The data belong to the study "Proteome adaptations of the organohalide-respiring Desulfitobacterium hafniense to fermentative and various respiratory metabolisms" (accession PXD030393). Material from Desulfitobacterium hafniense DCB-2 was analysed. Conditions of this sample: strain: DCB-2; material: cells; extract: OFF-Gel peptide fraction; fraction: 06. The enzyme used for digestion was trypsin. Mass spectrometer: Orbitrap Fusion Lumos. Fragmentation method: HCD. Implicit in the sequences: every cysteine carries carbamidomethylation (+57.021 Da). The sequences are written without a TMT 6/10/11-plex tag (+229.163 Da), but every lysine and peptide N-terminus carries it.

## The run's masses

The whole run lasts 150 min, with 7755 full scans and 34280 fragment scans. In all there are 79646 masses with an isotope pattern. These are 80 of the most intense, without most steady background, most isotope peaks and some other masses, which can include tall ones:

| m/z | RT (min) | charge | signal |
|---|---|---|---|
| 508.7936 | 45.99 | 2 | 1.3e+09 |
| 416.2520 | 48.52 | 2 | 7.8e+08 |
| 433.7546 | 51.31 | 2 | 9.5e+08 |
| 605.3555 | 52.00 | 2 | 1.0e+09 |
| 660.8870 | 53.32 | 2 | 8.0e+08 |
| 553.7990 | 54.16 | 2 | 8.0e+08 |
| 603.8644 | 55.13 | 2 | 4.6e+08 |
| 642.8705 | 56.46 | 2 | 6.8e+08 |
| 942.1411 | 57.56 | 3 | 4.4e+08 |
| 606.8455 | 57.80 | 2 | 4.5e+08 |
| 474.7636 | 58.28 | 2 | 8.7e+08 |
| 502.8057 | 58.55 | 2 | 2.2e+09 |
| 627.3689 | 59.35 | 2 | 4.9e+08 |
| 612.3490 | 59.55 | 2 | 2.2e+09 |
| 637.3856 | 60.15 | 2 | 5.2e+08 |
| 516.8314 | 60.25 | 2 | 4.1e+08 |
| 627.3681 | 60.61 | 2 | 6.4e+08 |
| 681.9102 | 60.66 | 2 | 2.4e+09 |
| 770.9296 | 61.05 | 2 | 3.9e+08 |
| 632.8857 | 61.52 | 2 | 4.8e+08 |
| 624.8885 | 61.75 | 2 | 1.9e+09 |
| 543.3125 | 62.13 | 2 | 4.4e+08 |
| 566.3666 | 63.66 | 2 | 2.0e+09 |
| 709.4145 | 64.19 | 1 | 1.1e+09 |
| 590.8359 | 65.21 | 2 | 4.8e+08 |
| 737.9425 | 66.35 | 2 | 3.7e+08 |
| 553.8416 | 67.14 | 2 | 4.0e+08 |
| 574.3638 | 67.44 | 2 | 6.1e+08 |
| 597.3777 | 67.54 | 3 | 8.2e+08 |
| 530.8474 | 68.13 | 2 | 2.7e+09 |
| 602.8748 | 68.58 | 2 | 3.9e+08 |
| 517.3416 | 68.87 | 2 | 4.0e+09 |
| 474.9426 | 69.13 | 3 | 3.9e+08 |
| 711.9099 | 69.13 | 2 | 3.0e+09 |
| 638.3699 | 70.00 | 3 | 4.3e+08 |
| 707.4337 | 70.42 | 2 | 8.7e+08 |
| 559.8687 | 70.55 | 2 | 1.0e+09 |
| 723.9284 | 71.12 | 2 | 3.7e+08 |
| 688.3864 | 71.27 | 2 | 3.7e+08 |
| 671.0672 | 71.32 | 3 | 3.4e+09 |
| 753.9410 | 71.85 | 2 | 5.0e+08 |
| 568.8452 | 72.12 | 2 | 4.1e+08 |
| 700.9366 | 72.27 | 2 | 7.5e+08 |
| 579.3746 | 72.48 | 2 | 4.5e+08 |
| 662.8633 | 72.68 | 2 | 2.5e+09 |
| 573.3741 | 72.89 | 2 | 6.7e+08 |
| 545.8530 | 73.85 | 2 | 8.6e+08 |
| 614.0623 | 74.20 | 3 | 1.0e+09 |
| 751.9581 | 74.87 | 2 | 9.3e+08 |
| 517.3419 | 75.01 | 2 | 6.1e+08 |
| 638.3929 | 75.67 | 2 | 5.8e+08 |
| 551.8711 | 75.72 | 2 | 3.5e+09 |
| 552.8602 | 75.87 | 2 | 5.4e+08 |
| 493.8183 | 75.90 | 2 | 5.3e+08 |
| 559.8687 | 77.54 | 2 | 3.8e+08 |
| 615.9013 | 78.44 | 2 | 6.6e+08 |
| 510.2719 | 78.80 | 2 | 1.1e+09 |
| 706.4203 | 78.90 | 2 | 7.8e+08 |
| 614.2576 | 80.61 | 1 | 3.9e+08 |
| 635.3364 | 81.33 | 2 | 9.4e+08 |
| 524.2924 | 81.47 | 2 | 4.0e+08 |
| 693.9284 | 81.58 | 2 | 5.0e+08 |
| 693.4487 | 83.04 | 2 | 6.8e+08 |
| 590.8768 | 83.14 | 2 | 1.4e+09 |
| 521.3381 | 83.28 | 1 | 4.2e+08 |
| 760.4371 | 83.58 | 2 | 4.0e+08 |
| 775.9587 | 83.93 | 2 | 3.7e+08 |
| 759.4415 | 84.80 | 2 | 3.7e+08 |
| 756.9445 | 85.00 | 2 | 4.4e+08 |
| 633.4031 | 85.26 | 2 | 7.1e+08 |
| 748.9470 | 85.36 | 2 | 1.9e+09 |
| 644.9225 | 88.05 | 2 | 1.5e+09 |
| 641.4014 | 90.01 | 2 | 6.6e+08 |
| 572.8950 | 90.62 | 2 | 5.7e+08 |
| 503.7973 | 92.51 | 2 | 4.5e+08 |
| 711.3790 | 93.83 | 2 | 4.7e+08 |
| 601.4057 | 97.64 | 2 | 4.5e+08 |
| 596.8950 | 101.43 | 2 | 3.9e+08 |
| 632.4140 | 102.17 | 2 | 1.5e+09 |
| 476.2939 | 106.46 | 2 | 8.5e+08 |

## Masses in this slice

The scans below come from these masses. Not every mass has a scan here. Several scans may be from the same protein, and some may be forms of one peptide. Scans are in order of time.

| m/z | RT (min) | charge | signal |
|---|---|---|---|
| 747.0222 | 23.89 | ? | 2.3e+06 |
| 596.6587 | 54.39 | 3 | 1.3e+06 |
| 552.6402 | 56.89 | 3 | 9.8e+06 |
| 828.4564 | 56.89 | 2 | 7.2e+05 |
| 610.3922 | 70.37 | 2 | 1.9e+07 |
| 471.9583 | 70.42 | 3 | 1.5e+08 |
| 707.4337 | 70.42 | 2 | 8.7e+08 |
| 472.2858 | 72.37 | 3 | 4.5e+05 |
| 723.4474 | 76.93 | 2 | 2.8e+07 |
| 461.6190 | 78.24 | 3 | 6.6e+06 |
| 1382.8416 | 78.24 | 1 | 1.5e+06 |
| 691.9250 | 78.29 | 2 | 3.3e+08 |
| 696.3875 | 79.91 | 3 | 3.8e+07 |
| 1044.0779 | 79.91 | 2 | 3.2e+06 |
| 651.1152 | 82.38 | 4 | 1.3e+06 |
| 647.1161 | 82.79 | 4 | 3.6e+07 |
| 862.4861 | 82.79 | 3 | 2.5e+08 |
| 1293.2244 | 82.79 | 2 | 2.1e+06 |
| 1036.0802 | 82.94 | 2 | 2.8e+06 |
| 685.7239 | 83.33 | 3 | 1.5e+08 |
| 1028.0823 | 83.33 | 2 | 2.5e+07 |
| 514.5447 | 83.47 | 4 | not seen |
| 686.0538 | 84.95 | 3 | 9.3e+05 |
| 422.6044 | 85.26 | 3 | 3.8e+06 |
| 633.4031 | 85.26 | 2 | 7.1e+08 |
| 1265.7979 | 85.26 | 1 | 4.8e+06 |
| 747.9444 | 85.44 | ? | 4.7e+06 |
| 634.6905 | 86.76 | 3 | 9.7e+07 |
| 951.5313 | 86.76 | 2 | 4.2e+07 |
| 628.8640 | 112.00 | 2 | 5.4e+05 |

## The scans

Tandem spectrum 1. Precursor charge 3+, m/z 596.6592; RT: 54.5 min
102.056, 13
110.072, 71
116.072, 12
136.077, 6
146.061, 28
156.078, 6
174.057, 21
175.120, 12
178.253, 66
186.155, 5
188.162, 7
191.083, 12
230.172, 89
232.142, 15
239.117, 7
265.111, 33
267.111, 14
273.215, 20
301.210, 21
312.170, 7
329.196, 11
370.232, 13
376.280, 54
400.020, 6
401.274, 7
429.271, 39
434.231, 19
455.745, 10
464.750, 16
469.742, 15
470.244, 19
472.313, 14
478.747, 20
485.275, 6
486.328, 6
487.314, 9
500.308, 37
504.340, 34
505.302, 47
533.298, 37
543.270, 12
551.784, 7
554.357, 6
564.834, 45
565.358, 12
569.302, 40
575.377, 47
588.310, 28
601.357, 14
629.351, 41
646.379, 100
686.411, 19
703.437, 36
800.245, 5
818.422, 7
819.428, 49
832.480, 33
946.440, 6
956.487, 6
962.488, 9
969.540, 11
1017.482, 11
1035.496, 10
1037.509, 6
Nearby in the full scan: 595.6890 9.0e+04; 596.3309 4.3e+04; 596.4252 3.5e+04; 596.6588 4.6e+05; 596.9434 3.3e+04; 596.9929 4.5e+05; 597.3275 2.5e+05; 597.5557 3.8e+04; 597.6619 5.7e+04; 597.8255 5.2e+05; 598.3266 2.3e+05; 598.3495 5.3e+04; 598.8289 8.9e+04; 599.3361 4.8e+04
Top hit: AQAEW(+3.99)HEQAQK
P(correct): 0.90
Marked peaks:
ion	m/z
y1	376.280
y2	504.340
y3	575.377
y4	703.437
y5	832.480
y6	969.540
y6++	485.275
b1	301.210
b2	429.271
b3	500.308
b4	629.351
b5	819.428
b6	956.487
b6++	478.747
b7++	543.270
y2-H2O	486.328
y2-NH3	487.314
y4-NH3	686.411
b6-H2O++	469.742
a1	273.215
a2	401.274
a3	472.313
a4	601.357
internal HE-CO	239.117
internal HE	267.111
imm(E)	102.056
imm(H)	110.072
whole tag	230.172

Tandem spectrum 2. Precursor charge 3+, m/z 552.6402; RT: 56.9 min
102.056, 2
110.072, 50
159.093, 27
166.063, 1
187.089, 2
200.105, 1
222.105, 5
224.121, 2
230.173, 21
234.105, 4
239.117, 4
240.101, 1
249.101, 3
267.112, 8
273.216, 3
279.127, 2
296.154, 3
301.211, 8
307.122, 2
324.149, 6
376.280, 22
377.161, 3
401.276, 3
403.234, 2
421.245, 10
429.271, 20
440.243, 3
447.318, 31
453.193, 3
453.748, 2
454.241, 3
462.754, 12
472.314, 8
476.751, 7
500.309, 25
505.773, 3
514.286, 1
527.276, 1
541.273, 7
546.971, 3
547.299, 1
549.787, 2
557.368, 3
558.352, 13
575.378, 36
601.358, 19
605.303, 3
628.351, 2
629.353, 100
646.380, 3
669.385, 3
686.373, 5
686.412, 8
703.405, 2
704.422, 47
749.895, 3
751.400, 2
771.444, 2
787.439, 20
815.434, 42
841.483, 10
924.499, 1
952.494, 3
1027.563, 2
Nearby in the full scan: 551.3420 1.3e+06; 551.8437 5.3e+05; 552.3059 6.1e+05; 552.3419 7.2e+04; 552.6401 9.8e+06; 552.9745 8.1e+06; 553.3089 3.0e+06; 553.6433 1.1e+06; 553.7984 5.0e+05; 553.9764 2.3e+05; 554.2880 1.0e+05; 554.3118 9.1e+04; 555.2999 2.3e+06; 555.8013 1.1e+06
Top hit: AQAEWHEQAK
P(correct): 0.99
Marked peaks:
ion	m/z
y1	376.280
y2	447.318
y3	575.378
y4	704.422
y5	841.483
y5++	421.245
y6	1027.563
y6++	514.286
b1	301.211
b2	429.271
b3	500.309
b4	629.353
b5	815.434
b6	952.494
b6++	476.751
b7++	541.273
b8++	605.303
y3-H2O	557.368
y3-NH3	558.352
y4-H2O	686.412
y6-NH3++	505.773
a1	273.216
a2	401.276
a3	472.314
a4	601.358
a5	787.439
a6	924.499
prec-NH3+++	546.971
internal QA	200.105
internal HE-CO	239.117
internal HE-H2O	249.101
internal HE	267.112
internal WH-CO	296.154
internal WH	324.149
internal EWH	453.193
imm(E)	102.056
imm(H)	110.072
imm(W)	159.093
whole tag	230.173

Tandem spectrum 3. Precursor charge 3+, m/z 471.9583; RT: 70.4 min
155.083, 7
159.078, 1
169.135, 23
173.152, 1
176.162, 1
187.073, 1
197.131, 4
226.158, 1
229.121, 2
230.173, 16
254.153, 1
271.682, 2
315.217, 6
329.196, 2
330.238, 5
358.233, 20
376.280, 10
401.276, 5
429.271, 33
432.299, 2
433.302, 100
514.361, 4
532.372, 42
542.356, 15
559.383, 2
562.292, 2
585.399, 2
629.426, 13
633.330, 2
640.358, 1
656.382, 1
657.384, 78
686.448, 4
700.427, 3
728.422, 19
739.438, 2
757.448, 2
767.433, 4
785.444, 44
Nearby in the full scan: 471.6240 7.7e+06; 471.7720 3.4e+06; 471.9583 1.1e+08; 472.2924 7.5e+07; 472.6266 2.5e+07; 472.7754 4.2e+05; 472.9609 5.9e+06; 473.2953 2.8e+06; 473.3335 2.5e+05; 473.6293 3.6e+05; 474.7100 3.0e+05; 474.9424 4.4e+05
Top hit: QALDAGPVGK
P(correct): 0.99
Marked peaks:
ion	m/z
y1	376.280
y2	433.302
y3	532.372
y4	629.426
y4++	315.217
y5	686.448
b1	358.233
b2	429.271
b3	542.356
b4	657.384
b5	728.422
b6	785.444
b4-NH3	640.358
b6-H2O	767.433
a1	330.238
a2	401.276
a3	514.361
a5	700.427
a6	757.448
internal GP	155.083
internal DA-CO	159.078
internal PV-CO	169.135
internal DA	187.073
internal PV	197.131
internal LD	229.121
internal GPV	254.153
whole tag	230.173

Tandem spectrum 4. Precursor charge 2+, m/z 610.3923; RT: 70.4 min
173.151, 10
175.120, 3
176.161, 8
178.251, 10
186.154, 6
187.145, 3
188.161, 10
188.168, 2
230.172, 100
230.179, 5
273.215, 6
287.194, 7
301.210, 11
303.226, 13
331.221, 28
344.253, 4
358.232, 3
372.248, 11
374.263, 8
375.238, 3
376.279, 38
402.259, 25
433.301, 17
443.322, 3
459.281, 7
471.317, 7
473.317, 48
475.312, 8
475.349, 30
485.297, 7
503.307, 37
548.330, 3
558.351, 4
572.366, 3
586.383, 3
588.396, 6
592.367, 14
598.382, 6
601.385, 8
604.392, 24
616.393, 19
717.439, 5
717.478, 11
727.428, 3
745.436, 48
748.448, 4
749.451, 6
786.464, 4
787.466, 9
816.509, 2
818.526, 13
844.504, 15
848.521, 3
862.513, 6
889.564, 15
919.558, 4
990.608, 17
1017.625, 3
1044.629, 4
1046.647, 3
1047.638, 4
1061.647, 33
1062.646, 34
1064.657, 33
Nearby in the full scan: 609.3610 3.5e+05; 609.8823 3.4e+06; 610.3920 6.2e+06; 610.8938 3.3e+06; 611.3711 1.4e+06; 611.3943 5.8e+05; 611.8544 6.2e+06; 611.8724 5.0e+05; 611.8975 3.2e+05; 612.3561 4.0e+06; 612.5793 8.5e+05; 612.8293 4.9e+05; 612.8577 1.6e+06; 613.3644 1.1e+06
Top hit: TATIEVK
P(correct): 0.99
Marked peaks:
ion	m/z
y1	376.279
y2	475.349
y3	604.392
y4	717.478
y5	818.526
y6	889.564
b1	331.221
b2	402.259
b3	503.307
b4	616.393
b5	745.436
b6	844.504
y3-H2O	586.383
b3-H2O	485.297
b4-H2O	598.382
b5-H2O	727.428
a1	303.226
a2	374.263
a3	475.312
a4	588.396
a5	717.439
a6	816.509
prec-H2O++	601.385
whole tag	230.172

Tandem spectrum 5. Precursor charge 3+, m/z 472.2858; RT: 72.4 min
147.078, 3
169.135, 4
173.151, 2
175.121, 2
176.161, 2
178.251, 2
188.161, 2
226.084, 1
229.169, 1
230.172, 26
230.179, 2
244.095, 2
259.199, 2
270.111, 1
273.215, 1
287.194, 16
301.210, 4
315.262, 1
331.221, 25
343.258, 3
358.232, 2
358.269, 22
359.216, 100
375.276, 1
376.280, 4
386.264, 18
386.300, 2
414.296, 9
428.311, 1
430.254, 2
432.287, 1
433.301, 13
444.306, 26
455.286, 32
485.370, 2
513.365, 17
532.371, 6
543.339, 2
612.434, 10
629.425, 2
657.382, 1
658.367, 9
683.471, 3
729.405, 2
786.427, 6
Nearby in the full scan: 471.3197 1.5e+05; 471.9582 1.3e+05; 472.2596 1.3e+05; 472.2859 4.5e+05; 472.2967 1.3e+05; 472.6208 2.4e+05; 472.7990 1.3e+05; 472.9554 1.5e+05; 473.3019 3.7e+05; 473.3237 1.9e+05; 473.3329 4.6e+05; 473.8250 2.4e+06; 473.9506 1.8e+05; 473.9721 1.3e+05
Against scan 3, this peptide measures about 0.98 Da heavier. Shared peaks include scan 3's y1, y2, y3 and y4. Shifted by that mass: scan 3's b1 to 359.216, b2 to 430.254, b3 to 543.339, b4 to 658.367, b5 to 729.405.
Top hit: Q(+0.98)ALDAGPVGK
P(correct): 0.98
Marked peaks:
ion	m/z
y1	376.280
y2	433.301
y3	532.371
y4	629.425
b1	359.216
b2	430.254
b3	543.339
b4	658.367
b5	729.405
b6	786.427
y1-H2O	358.269
a1	331.221
internal DAG	244.095
whole tag	230.172

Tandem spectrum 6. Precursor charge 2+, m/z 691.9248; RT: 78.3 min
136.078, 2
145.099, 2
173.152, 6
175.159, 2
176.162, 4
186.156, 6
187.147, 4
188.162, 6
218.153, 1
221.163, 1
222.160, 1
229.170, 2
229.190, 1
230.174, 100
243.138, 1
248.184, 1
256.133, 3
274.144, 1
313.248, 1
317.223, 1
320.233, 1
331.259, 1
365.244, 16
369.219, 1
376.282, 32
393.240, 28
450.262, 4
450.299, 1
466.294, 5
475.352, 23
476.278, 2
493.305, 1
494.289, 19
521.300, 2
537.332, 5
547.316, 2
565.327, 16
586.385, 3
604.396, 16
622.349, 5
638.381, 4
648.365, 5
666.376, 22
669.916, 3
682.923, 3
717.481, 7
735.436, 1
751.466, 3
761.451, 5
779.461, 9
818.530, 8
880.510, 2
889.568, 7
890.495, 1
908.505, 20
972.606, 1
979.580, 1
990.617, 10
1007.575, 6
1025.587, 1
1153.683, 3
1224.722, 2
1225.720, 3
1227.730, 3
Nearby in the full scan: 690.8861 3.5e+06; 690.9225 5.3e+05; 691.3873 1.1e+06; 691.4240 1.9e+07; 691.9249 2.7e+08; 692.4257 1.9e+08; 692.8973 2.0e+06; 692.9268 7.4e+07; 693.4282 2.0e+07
Relative to scan 4, the neutral mass is about 163.07 Da heavier. Shared peaks include scan 4's y1, y2, y3, y4, y5 and y6. Shifted by that mass: that scan's b1 to 494.289 (b2 here), b2 to 565.327 (b3 here), b3 to 666.376 (b4 here), b4 to 779.461 (b5 here), b5 to 908.505 (b6 here).
Top hit: YTATIEVK
P(correct): 0.99
Marked peaks:
ion	m/z
y1	376.282
y2	475.352
y3	604.396
y4	717.481
y5	818.530
y6	889.568
y7	990.617
b1	393.240
b2	494.289
b3	565.327
b4	666.376
b5	779.461
b6	908.505
b7	1007.575
y3-H2O	586.385
y7-H2O	972.606
b2-H2O	476.278
b3-H2O	547.316
b4-H2O	648.365
b5-H2O	761.451
b6-H2O	890.495
a1	365.244
a2	466.294
a3	537.332
a4	638.381
a5	751.466
a6	880.510
a7	979.580
prec-H2O++	682.923
internal IE	243.138
internal TAT-H2O	256.133
internal TAT	274.144
imm(Y)	136.078
whole tag	230.174

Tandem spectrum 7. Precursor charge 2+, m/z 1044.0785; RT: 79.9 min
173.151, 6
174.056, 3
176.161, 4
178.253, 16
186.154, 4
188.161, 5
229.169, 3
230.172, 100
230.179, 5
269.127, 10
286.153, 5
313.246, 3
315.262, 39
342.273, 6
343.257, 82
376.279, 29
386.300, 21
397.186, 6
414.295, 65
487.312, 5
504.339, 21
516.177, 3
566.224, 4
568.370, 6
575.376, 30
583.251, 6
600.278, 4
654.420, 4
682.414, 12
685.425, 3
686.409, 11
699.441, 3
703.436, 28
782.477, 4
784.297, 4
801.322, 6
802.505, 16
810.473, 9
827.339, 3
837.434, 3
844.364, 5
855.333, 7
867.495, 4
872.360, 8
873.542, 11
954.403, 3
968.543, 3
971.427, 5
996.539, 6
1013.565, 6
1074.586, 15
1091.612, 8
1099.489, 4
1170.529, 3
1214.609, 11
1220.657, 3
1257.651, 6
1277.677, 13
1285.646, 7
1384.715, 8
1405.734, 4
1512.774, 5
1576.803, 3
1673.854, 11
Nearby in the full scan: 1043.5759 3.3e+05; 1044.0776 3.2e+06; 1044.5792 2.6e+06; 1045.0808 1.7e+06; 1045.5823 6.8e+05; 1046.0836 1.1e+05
Top hit: LAPGNQGEW(+31.99)AVQAQK
P(correct): 0.90
Marked peaks:
ion	m/z
y1	376.279
y2	504.339
y3	575.376
y4	703.436
y5	802.505
y6	873.542
y7	1091.612
y8	1220.657
y9	1277.677
y10	1405.734
y12	1576.803
y13	1673.854
y13++	837.434
b1	343.257
b2	414.295
b4	568.370
b5	682.414
b6	810.473
b7	867.495
b8	996.539
b9	1214.609
b10	1285.646
b11	1384.715
b12	1512.774
y2-NH3	487.312
y4-H2O	685.425
y4-NH3	686.409
y7-NH3	1074.586
a1	315.262
a2	386.300
a5	654.420
a6	782.477
a8	968.543
a10	1257.651
internal PGN	269.127
internal PGNQ	397.186
internal PGNQGE	583.251
whole tag	230.172

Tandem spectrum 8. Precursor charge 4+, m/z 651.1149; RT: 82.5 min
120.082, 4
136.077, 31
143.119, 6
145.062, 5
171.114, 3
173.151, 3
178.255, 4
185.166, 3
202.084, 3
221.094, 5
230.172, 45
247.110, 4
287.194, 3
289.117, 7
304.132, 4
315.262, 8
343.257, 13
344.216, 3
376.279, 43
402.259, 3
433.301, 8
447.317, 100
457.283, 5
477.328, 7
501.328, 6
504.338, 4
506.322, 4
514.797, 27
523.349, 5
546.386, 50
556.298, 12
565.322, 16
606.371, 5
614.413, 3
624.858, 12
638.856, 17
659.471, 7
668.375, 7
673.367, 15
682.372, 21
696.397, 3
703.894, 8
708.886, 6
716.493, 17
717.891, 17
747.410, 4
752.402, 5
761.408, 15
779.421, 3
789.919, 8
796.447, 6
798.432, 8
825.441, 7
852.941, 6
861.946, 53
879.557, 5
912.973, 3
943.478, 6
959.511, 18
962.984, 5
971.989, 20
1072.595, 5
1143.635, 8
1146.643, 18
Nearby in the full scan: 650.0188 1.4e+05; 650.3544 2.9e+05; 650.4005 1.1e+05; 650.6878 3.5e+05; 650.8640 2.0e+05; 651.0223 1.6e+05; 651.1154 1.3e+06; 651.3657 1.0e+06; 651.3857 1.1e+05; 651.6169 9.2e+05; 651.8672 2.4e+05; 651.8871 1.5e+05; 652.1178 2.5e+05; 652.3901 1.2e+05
Top hit: unassigned

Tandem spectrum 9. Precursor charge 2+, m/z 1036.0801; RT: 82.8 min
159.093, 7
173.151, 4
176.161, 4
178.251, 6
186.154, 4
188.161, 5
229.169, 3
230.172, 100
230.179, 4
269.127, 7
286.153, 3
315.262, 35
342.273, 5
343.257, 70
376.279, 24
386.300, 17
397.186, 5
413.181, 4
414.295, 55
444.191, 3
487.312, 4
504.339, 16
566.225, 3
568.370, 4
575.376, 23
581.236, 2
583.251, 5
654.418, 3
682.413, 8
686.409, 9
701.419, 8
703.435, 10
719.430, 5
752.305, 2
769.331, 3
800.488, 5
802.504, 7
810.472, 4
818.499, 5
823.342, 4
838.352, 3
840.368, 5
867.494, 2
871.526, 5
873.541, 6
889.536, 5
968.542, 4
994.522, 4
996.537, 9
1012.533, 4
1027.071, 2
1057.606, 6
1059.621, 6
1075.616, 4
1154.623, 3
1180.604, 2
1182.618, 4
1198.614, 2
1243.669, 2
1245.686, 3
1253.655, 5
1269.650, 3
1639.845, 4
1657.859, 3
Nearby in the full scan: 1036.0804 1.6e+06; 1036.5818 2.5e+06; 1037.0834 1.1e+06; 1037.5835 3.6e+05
Relative to scan 7, the neutral mass is about 16.00 Da lighter. Shared peaks include that scan's b7, b8, y1, y2, y3, y4, y5 and y6. Moved by the same mass: scan 7's b9 to 1198.614, b10 to 1269.650, y7 to 1075.616, y13 to 1657.859.
Top hit: LAPGNQGEW(+15.99)AVQAQK
P(correct): 0.60
Marked peaks:
ion	m/z
y1	376.279
y2	504.339
y3	575.376
y4	703.435
y5	802.504
y6	873.541
y7	1075.616
y13	1657.859
b1	343.257
b2	414.295
b4	568.370
b5	682.413
b6	810.472
b7	867.494
b8	996.537
b9	1198.614
b10	1269.650
y2-NH3	487.312
y4-NH3	686.409
y9-H2O	1243.669
y13-H2O	1639.845
b9-H2O	1180.604
a1	315.262
a2	386.300
a5	654.418
a8	968.542
prec-H2O++	1027.071
internal PGN	269.127
internal PGNQ	397.186
internal PGNQGE	583.251
imm(W)	159.093
whole tag	230.172

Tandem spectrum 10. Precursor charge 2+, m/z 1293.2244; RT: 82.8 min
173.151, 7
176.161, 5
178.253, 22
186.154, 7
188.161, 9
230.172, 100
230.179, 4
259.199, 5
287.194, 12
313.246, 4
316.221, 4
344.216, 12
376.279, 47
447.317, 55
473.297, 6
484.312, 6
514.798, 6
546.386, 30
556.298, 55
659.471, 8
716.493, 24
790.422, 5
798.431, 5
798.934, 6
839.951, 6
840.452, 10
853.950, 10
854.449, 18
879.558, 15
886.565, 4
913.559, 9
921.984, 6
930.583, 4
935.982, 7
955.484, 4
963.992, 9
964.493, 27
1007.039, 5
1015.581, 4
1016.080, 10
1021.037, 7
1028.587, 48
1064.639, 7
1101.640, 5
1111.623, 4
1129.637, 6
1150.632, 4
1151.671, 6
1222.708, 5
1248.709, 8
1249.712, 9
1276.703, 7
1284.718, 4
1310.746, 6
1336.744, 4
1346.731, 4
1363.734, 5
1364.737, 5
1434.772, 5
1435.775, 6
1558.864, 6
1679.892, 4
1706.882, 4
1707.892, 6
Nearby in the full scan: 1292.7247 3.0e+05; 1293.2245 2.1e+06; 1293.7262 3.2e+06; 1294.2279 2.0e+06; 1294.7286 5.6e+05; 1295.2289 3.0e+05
Top hit: GGPDKDTFSASGQYGLVAK
P(correct): 0.99
Marked peaks:
ion	m/z
y1	376.279
y2	447.317
y3	546.386
y4	659.471
y5	716.493
y6	879.558
y8	1064.639
y9	1151.671
y10	1222.708
y15++	1015.581
b1	287.194
b2	344.216
b4	556.298
b5	913.559
b6	1028.587
b7	1129.637
b8	1276.703
b9	1363.734
b10	1434.772
b13	1706.882
b13++	853.950
b15++	963.992
b7-H2O	1111.623
b15-NH3++	955.484
a1	259.199
a2	316.221
a7	1101.640
a8	1248.709
prec-NH3++	1284.718
internal DK	473.297
whole tag	230.172
b13++ iso1	854.449
y15++ iso1	1016.080
a8 iso1	1249.712
b9 iso1	1364.737
b10 iso1	1435.775
b13 iso1	1707.892

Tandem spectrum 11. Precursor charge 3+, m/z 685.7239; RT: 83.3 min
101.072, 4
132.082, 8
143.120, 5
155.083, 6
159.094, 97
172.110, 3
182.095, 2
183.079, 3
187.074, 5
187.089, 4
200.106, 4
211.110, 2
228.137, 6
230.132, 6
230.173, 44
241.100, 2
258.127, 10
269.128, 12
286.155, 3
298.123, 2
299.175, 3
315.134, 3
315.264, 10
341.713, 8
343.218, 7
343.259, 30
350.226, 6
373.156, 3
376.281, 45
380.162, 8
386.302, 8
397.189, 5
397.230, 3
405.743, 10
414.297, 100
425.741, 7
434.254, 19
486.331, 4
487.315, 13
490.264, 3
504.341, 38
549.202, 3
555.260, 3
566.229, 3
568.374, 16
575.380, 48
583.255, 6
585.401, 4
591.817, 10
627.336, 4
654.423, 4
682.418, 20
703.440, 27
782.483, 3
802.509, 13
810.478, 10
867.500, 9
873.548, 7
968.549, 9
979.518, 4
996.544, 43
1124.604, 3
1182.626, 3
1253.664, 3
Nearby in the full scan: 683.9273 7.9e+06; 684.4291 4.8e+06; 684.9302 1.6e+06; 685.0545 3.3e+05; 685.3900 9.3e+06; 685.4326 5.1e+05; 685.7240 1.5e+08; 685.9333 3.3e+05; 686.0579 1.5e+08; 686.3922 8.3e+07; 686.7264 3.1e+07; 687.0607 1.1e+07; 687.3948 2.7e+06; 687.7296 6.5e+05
Relative to scan 7, this peptide measures about 31.99 Da lighter. Shared peaks include scan 7's b7, b8, y1, y2, y3, y4, y5 and y6. Moved by the same mass: that scan's b9 to 1182.626, b10 to 1253.664.
Top hit: LAPGNQGEWAVQAQK
P(correct): 0.99
Marked peaks:
ion	m/z
y1	376.281
y2	504.341
y3	575.380
y4	703.440
y5	802.509
y6	873.548
b1	343.259
b2	414.297
b4	568.374
b5	682.418
b6	810.478
b7	867.500
b8	996.544
b9	1182.626
b10	1253.664
y2-H2O	486.331
y2-NH3	487.315
b8-NH3	979.518
a1	315.264
a2	386.302
a5	654.423
a6	782.483
a8	968.549
internal PG	155.083
internal QA-CO	172.110
internal GE	187.074
internal QA	200.106
internal VQ	228.137
internal WA-CO	230.132
internal WA	258.127
internal PGN	269.128
internal AVQ	299.175
internal QGE	315.134
internal GEW	373.156
internal PGNQ	397.189
internal PGNQGE	583.255
imm(Q)	101.072
imm(W)	159.094
whole tag	230.173

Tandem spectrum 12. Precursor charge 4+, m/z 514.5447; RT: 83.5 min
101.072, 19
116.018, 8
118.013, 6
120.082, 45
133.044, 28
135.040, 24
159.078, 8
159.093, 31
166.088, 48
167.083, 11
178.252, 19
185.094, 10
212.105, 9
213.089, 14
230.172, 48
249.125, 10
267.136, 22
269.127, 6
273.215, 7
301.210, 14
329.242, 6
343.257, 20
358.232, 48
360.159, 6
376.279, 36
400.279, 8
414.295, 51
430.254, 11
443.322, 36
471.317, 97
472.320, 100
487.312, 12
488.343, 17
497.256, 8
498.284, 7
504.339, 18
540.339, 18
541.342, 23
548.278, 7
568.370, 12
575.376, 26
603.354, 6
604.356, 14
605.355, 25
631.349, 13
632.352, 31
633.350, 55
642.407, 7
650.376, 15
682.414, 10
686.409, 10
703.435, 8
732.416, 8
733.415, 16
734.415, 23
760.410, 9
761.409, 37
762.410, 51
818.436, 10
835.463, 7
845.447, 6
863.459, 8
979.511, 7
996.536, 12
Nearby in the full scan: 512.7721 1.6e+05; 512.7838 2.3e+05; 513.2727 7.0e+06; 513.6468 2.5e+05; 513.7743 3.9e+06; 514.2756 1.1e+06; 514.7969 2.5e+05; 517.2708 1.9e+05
Same neutral mass as scan 11, at another charge and at about the same time. The peaks in common include that scan's b2, b4, b5, b8, y1, y2, y3 and y4.
Top hit: LAPGNQGEWAVQAQK
P(correct): 0.99
Marked peaks:
ion	m/z
y1	376.279
y2	504.339
y3	575.376
y4	703.435
b1	343.257
b2	414.295
b4	568.370
b5	682.414
b8	996.536
y2-NH3	487.312
y4-NH3	686.409
b8-NH3	979.511
imm(Q)	101.072
imm(W)	159.093
whole tag	230.172

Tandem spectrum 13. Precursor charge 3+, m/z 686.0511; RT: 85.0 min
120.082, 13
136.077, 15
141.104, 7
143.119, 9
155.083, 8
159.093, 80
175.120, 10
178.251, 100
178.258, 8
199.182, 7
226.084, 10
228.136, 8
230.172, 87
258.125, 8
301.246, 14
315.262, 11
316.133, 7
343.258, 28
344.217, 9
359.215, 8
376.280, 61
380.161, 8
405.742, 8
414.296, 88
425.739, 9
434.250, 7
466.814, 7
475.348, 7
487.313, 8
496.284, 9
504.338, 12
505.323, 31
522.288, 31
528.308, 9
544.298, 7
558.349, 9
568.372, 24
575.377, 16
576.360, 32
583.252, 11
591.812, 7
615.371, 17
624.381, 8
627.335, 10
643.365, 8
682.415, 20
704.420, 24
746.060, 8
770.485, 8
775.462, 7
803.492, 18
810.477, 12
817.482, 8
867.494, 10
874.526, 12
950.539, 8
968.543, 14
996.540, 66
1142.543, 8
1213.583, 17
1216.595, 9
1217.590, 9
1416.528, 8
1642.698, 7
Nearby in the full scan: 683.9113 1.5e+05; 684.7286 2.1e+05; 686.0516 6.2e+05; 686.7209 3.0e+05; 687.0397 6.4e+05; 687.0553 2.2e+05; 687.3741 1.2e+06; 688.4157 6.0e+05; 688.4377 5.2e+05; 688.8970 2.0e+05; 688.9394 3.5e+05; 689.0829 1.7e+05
Against scan 11, the neutral mass is about 0.98 Da heavier. Recurring here: that scan's b4, b5, b6, b7, b8, y1, y2 and y3. Moved by the same mass: that scan's y4 to 704.420, y5 to 803.492, y6 to 874.526.
Top hit: LAPGNQGEWAVQ(+0.98)AQK
P(correct): 0.50
Could also be: LAPGNQGEWAVQAQ(+0.98)K (0.50)
Marked peaks, assuming the first:
ion	m/z
y1	376.280
y2	504.338
y3	575.377
y4	704.420
y5	803.492
y6	874.526
b1	343.258
b2	414.296
b4	568.372
b5	682.415
b6	810.477
b7	867.494
b8	996.540
y2-NH3	487.313
y3-NH3	558.349
a1	315.262
a8	968.543
internal PG	155.083
internal WA	258.125
internal EW	316.133
internal PGNQGE	583.252
imm(W)	159.093
whole tag	230.172

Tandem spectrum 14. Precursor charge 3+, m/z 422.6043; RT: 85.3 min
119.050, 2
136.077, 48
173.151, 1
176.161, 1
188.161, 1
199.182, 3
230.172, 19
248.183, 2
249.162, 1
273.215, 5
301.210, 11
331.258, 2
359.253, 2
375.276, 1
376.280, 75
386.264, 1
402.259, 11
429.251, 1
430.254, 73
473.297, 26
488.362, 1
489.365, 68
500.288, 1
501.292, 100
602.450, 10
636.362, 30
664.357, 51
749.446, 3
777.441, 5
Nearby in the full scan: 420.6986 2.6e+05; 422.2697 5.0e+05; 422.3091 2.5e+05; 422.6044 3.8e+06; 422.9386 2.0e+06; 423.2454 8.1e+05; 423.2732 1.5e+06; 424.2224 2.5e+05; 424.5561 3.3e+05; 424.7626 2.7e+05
Top hit: AEAYLLK
P(correct): 0.99
Marked peaks:
ion	m/z
y1	376.280
y2	489.365
y3	602.450
b1	301.210
b2	430.254
b3	501.292
b4	664.357
b5	777.441
y1-NH3	359.253
a1	273.215
a2	402.259
a3	473.297
a4	636.362
a5	749.446
imm(Y)	136.077
whole tag	230.172

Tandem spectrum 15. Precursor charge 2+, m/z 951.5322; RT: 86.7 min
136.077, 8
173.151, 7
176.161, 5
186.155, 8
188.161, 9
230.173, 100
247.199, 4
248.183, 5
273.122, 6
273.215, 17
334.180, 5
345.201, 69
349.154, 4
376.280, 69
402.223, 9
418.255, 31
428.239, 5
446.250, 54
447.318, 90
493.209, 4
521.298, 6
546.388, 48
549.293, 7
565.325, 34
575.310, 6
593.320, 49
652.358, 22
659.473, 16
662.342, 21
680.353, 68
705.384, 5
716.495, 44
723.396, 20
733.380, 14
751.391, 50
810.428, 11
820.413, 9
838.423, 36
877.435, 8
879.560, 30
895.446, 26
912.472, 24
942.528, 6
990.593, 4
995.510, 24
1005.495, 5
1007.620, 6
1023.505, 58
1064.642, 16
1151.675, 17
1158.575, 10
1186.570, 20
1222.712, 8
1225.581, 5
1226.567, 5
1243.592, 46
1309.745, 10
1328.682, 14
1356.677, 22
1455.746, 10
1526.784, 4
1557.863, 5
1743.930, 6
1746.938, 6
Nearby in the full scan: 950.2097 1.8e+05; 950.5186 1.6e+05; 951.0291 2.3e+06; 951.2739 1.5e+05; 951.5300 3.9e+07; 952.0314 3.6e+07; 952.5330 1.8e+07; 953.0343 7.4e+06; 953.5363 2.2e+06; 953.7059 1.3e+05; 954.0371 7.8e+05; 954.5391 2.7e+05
Compared with scan 10, the neutral mass is about 683.38 Da lighter. Shared peaks include that scan's y2, y3, y4, y5, y6, y8, y9 and y10. Moved by the same mass: scan 10's b6 to 345.201 (b1 here), b7 to 446.250 (b2 here), b8 to 593.320 (b3 here), b9 to 680.353 (b4 here), b10 to 751.391 (b5 here).
Top hit: DTFSASGQYGLVAK
P(correct): 0.99
Marked peaks:
ion	m/z
y1	376.280
y2	447.318
y3	546.388
y4	659.473
y5	716.495
y6	879.560
y7	1007.620
y8	1064.642
y9	1151.675
y10	1222.712
y11	1309.745
y13	1557.863
b1	345.201
b2	446.250
b3	593.320
b4	680.353
b5	751.391
b6	838.423
b7	895.446
b8	1023.505
b9	1186.570
b10	1243.592
b11	1356.677
b12	1455.746
b13	1526.784
y7-NH3	990.593
b2-H2O	428.239
b3-H2O	575.310
b4-H2O	662.342
b5-H2O	733.380
b6-H2O	820.413
b7-H2O	877.435
b8-H2O	1005.495
b10-H2O	1225.581
b10-NH3	1226.567
a2	418.255
a3	565.325
a4	652.358
a5	723.396
a6	810.428
a8	995.510
a9	1158.575
a11	1328.682
prec-H2O++	942.528
internal SGQ	273.122
internal YGL	334.180
internal GQY	349.154
imm(Y)	136.077
whole tag	230.173

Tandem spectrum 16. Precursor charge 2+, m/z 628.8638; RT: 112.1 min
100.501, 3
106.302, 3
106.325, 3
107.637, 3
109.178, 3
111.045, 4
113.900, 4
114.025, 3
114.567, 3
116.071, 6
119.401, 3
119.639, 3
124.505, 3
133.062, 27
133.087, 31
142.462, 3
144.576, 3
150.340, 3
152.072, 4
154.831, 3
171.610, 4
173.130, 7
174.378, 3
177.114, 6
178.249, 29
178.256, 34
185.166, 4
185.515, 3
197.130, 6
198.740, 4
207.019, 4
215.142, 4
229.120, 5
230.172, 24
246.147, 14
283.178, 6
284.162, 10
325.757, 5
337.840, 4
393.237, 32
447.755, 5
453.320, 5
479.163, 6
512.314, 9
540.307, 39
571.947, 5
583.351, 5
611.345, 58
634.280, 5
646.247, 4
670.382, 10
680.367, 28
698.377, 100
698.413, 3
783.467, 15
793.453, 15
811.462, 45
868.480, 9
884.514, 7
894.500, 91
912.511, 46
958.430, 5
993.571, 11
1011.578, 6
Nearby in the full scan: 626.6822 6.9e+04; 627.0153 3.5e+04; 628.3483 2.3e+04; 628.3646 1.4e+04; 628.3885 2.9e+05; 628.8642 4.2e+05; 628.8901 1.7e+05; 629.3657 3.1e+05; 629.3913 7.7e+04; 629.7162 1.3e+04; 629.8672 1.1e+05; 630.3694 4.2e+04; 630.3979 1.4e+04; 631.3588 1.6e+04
Top hit: YFASLTVIN
P(correct): 0.99
Marked peaks:
ion	m/z
y1	133.062
y2	246.147
b1	393.237
b2	540.307
b3	611.345
b4	698.377
b5	811.462
b6	912.511
b7	1011.578
y2-NH3	229.120
b4-H2O	680.367
b5-H2O	793.453
b6-H2O	894.500
b7-H2O	993.571
a2	512.314
a3	583.351
a4	670.382
a5	783.467
a6	884.514
internal LT-H2O	197.130
internal LT	215.142
whole tag	230.172

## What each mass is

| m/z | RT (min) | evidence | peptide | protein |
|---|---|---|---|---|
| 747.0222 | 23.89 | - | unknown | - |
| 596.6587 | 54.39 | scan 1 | AQAEW(+3.99)HEQAQK | Major membrane immunogen, membrane-anchored lipoprotein (B8FP30) |
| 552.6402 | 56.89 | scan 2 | AQAEWHEQAK | Major membrane immunogen, membrane-anchored lipoprotein (B8FP30) |
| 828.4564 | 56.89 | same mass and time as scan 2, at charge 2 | AQAEWHEQAK | Major membrane immunogen, membrane-anchored lipoprotein (B8FP30) |
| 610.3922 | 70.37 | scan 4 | TATIEVK | Major membrane immunogen, membrane-anchored lipoprotein (B8FP30) |
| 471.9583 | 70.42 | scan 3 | QALDAGPVGK | Major membrane immunogen, membrane-anchored lipoprotein (B8FP30) |
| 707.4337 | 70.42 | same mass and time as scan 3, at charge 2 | QALDAGPVGK | Major membrane immunogen, membrane-anchored lipoprotein (B8FP30) |
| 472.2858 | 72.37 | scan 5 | Q(+0.98)ALDAGPVGK | Major membrane immunogen, membrane-anchored lipoprotein (B8FP30) |
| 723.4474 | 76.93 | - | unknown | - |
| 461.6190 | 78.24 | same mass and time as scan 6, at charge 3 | YTATIEVK | Major membrane immunogen, membrane-anchored lipoprotein (B8FP30) |
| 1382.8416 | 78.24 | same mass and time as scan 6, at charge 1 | YTATIEVK | Major membrane immunogen, membrane-anchored lipoprotein (B8FP30) |
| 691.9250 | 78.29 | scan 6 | YTATIEVK | Major membrane immunogen, membrane-anchored lipoprotein (B8FP30) |
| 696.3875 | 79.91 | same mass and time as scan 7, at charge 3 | LAPGNQGEW(+31.99)AVQAQK | Major membrane immunogen, membrane-anchored lipoprotein (B8FP30) |
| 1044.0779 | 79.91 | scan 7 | LAPGNQGEW(+31.99)AVQAQK | Major membrane immunogen, membrane-anchored lipoprotein (B8FP30) |
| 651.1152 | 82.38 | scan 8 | unknown | - |
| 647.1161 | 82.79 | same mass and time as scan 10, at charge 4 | GGPDKDTFSASGQYGLVAK | Major membrane immunogen, membrane-anchored lipoprotein (B8FP30) |
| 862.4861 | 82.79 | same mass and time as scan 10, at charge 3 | GGPDKDTFSASGQYGLVAK | Major membrane immunogen, membrane-anchored lipoprotein (B8FP30) |
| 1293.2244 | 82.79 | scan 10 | GGPDKDTFSASGQYGLVAK | Major membrane immunogen, membrane-anchored lipoprotein (B8FP30) |
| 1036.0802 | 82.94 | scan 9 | LAPGNQGEW(+15.99)AVQAQK (uncertain) | Major membrane immunogen, membrane-anchored lipoprotein (B8FP30), if the peptide is right |
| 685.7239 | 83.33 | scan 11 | LAPGNQGEWAVQAQK | Major membrane immunogen, membrane-anchored lipoprotein (B8FP30) |
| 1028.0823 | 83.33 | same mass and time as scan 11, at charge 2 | LAPGNQGEWAVQAQK | Major membrane immunogen, membrane-anchored lipoprotein (B8FP30) |
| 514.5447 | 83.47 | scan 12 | LAPGNQGEWAVQAQK | Major membrane immunogen, membrane-anchored lipoprotein (B8FP30) |
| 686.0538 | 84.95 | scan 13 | LAPGNQGEWAVQ(+0.98)AQK (site uncertain) | Major membrane immunogen, membrane-anchored lipoprotein (B8FP30) |
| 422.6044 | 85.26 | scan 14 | AEAYLLK | Major membrane immunogen, membrane-anchored lipoprotein (B8FP30) |
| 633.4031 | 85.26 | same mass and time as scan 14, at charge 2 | AEAYLLK | Major membrane immunogen, membrane-anchored lipoprotein (B8FP30) |
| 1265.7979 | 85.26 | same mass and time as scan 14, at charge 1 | AEAYLLK | Major membrane immunogen, membrane-anchored lipoprotein (B8FP30) |
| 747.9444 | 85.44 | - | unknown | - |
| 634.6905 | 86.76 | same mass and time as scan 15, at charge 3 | DTFSASGQYGLVAK | Major membrane immunogen, membrane-anchored lipoprotein (B8FP30) |
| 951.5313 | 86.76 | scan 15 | DTFSASGQYGLVAK | Major membrane immunogen, membrane-anchored lipoprotein (B8FP30) |
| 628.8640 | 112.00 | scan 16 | YFASLTVIN | Major membrane immunogen, membrane-anchored lipoprotein (B8FP30) |

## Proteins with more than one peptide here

- Scans 1, 2, 3, 4, 5, 6, 7, 10, 11, 12, 13, 14, 15 and 16: 10 peptides of Major membrane immunogen, membrane-anchored lipoprotein (Dhaf_1503, B8FP30). These scans cover residues 61-68, 84-102, 105-115, 157-166, 188-196, 232-241, 243-249 and 353-367 of its 415 residues. Scan 9 may belong here too.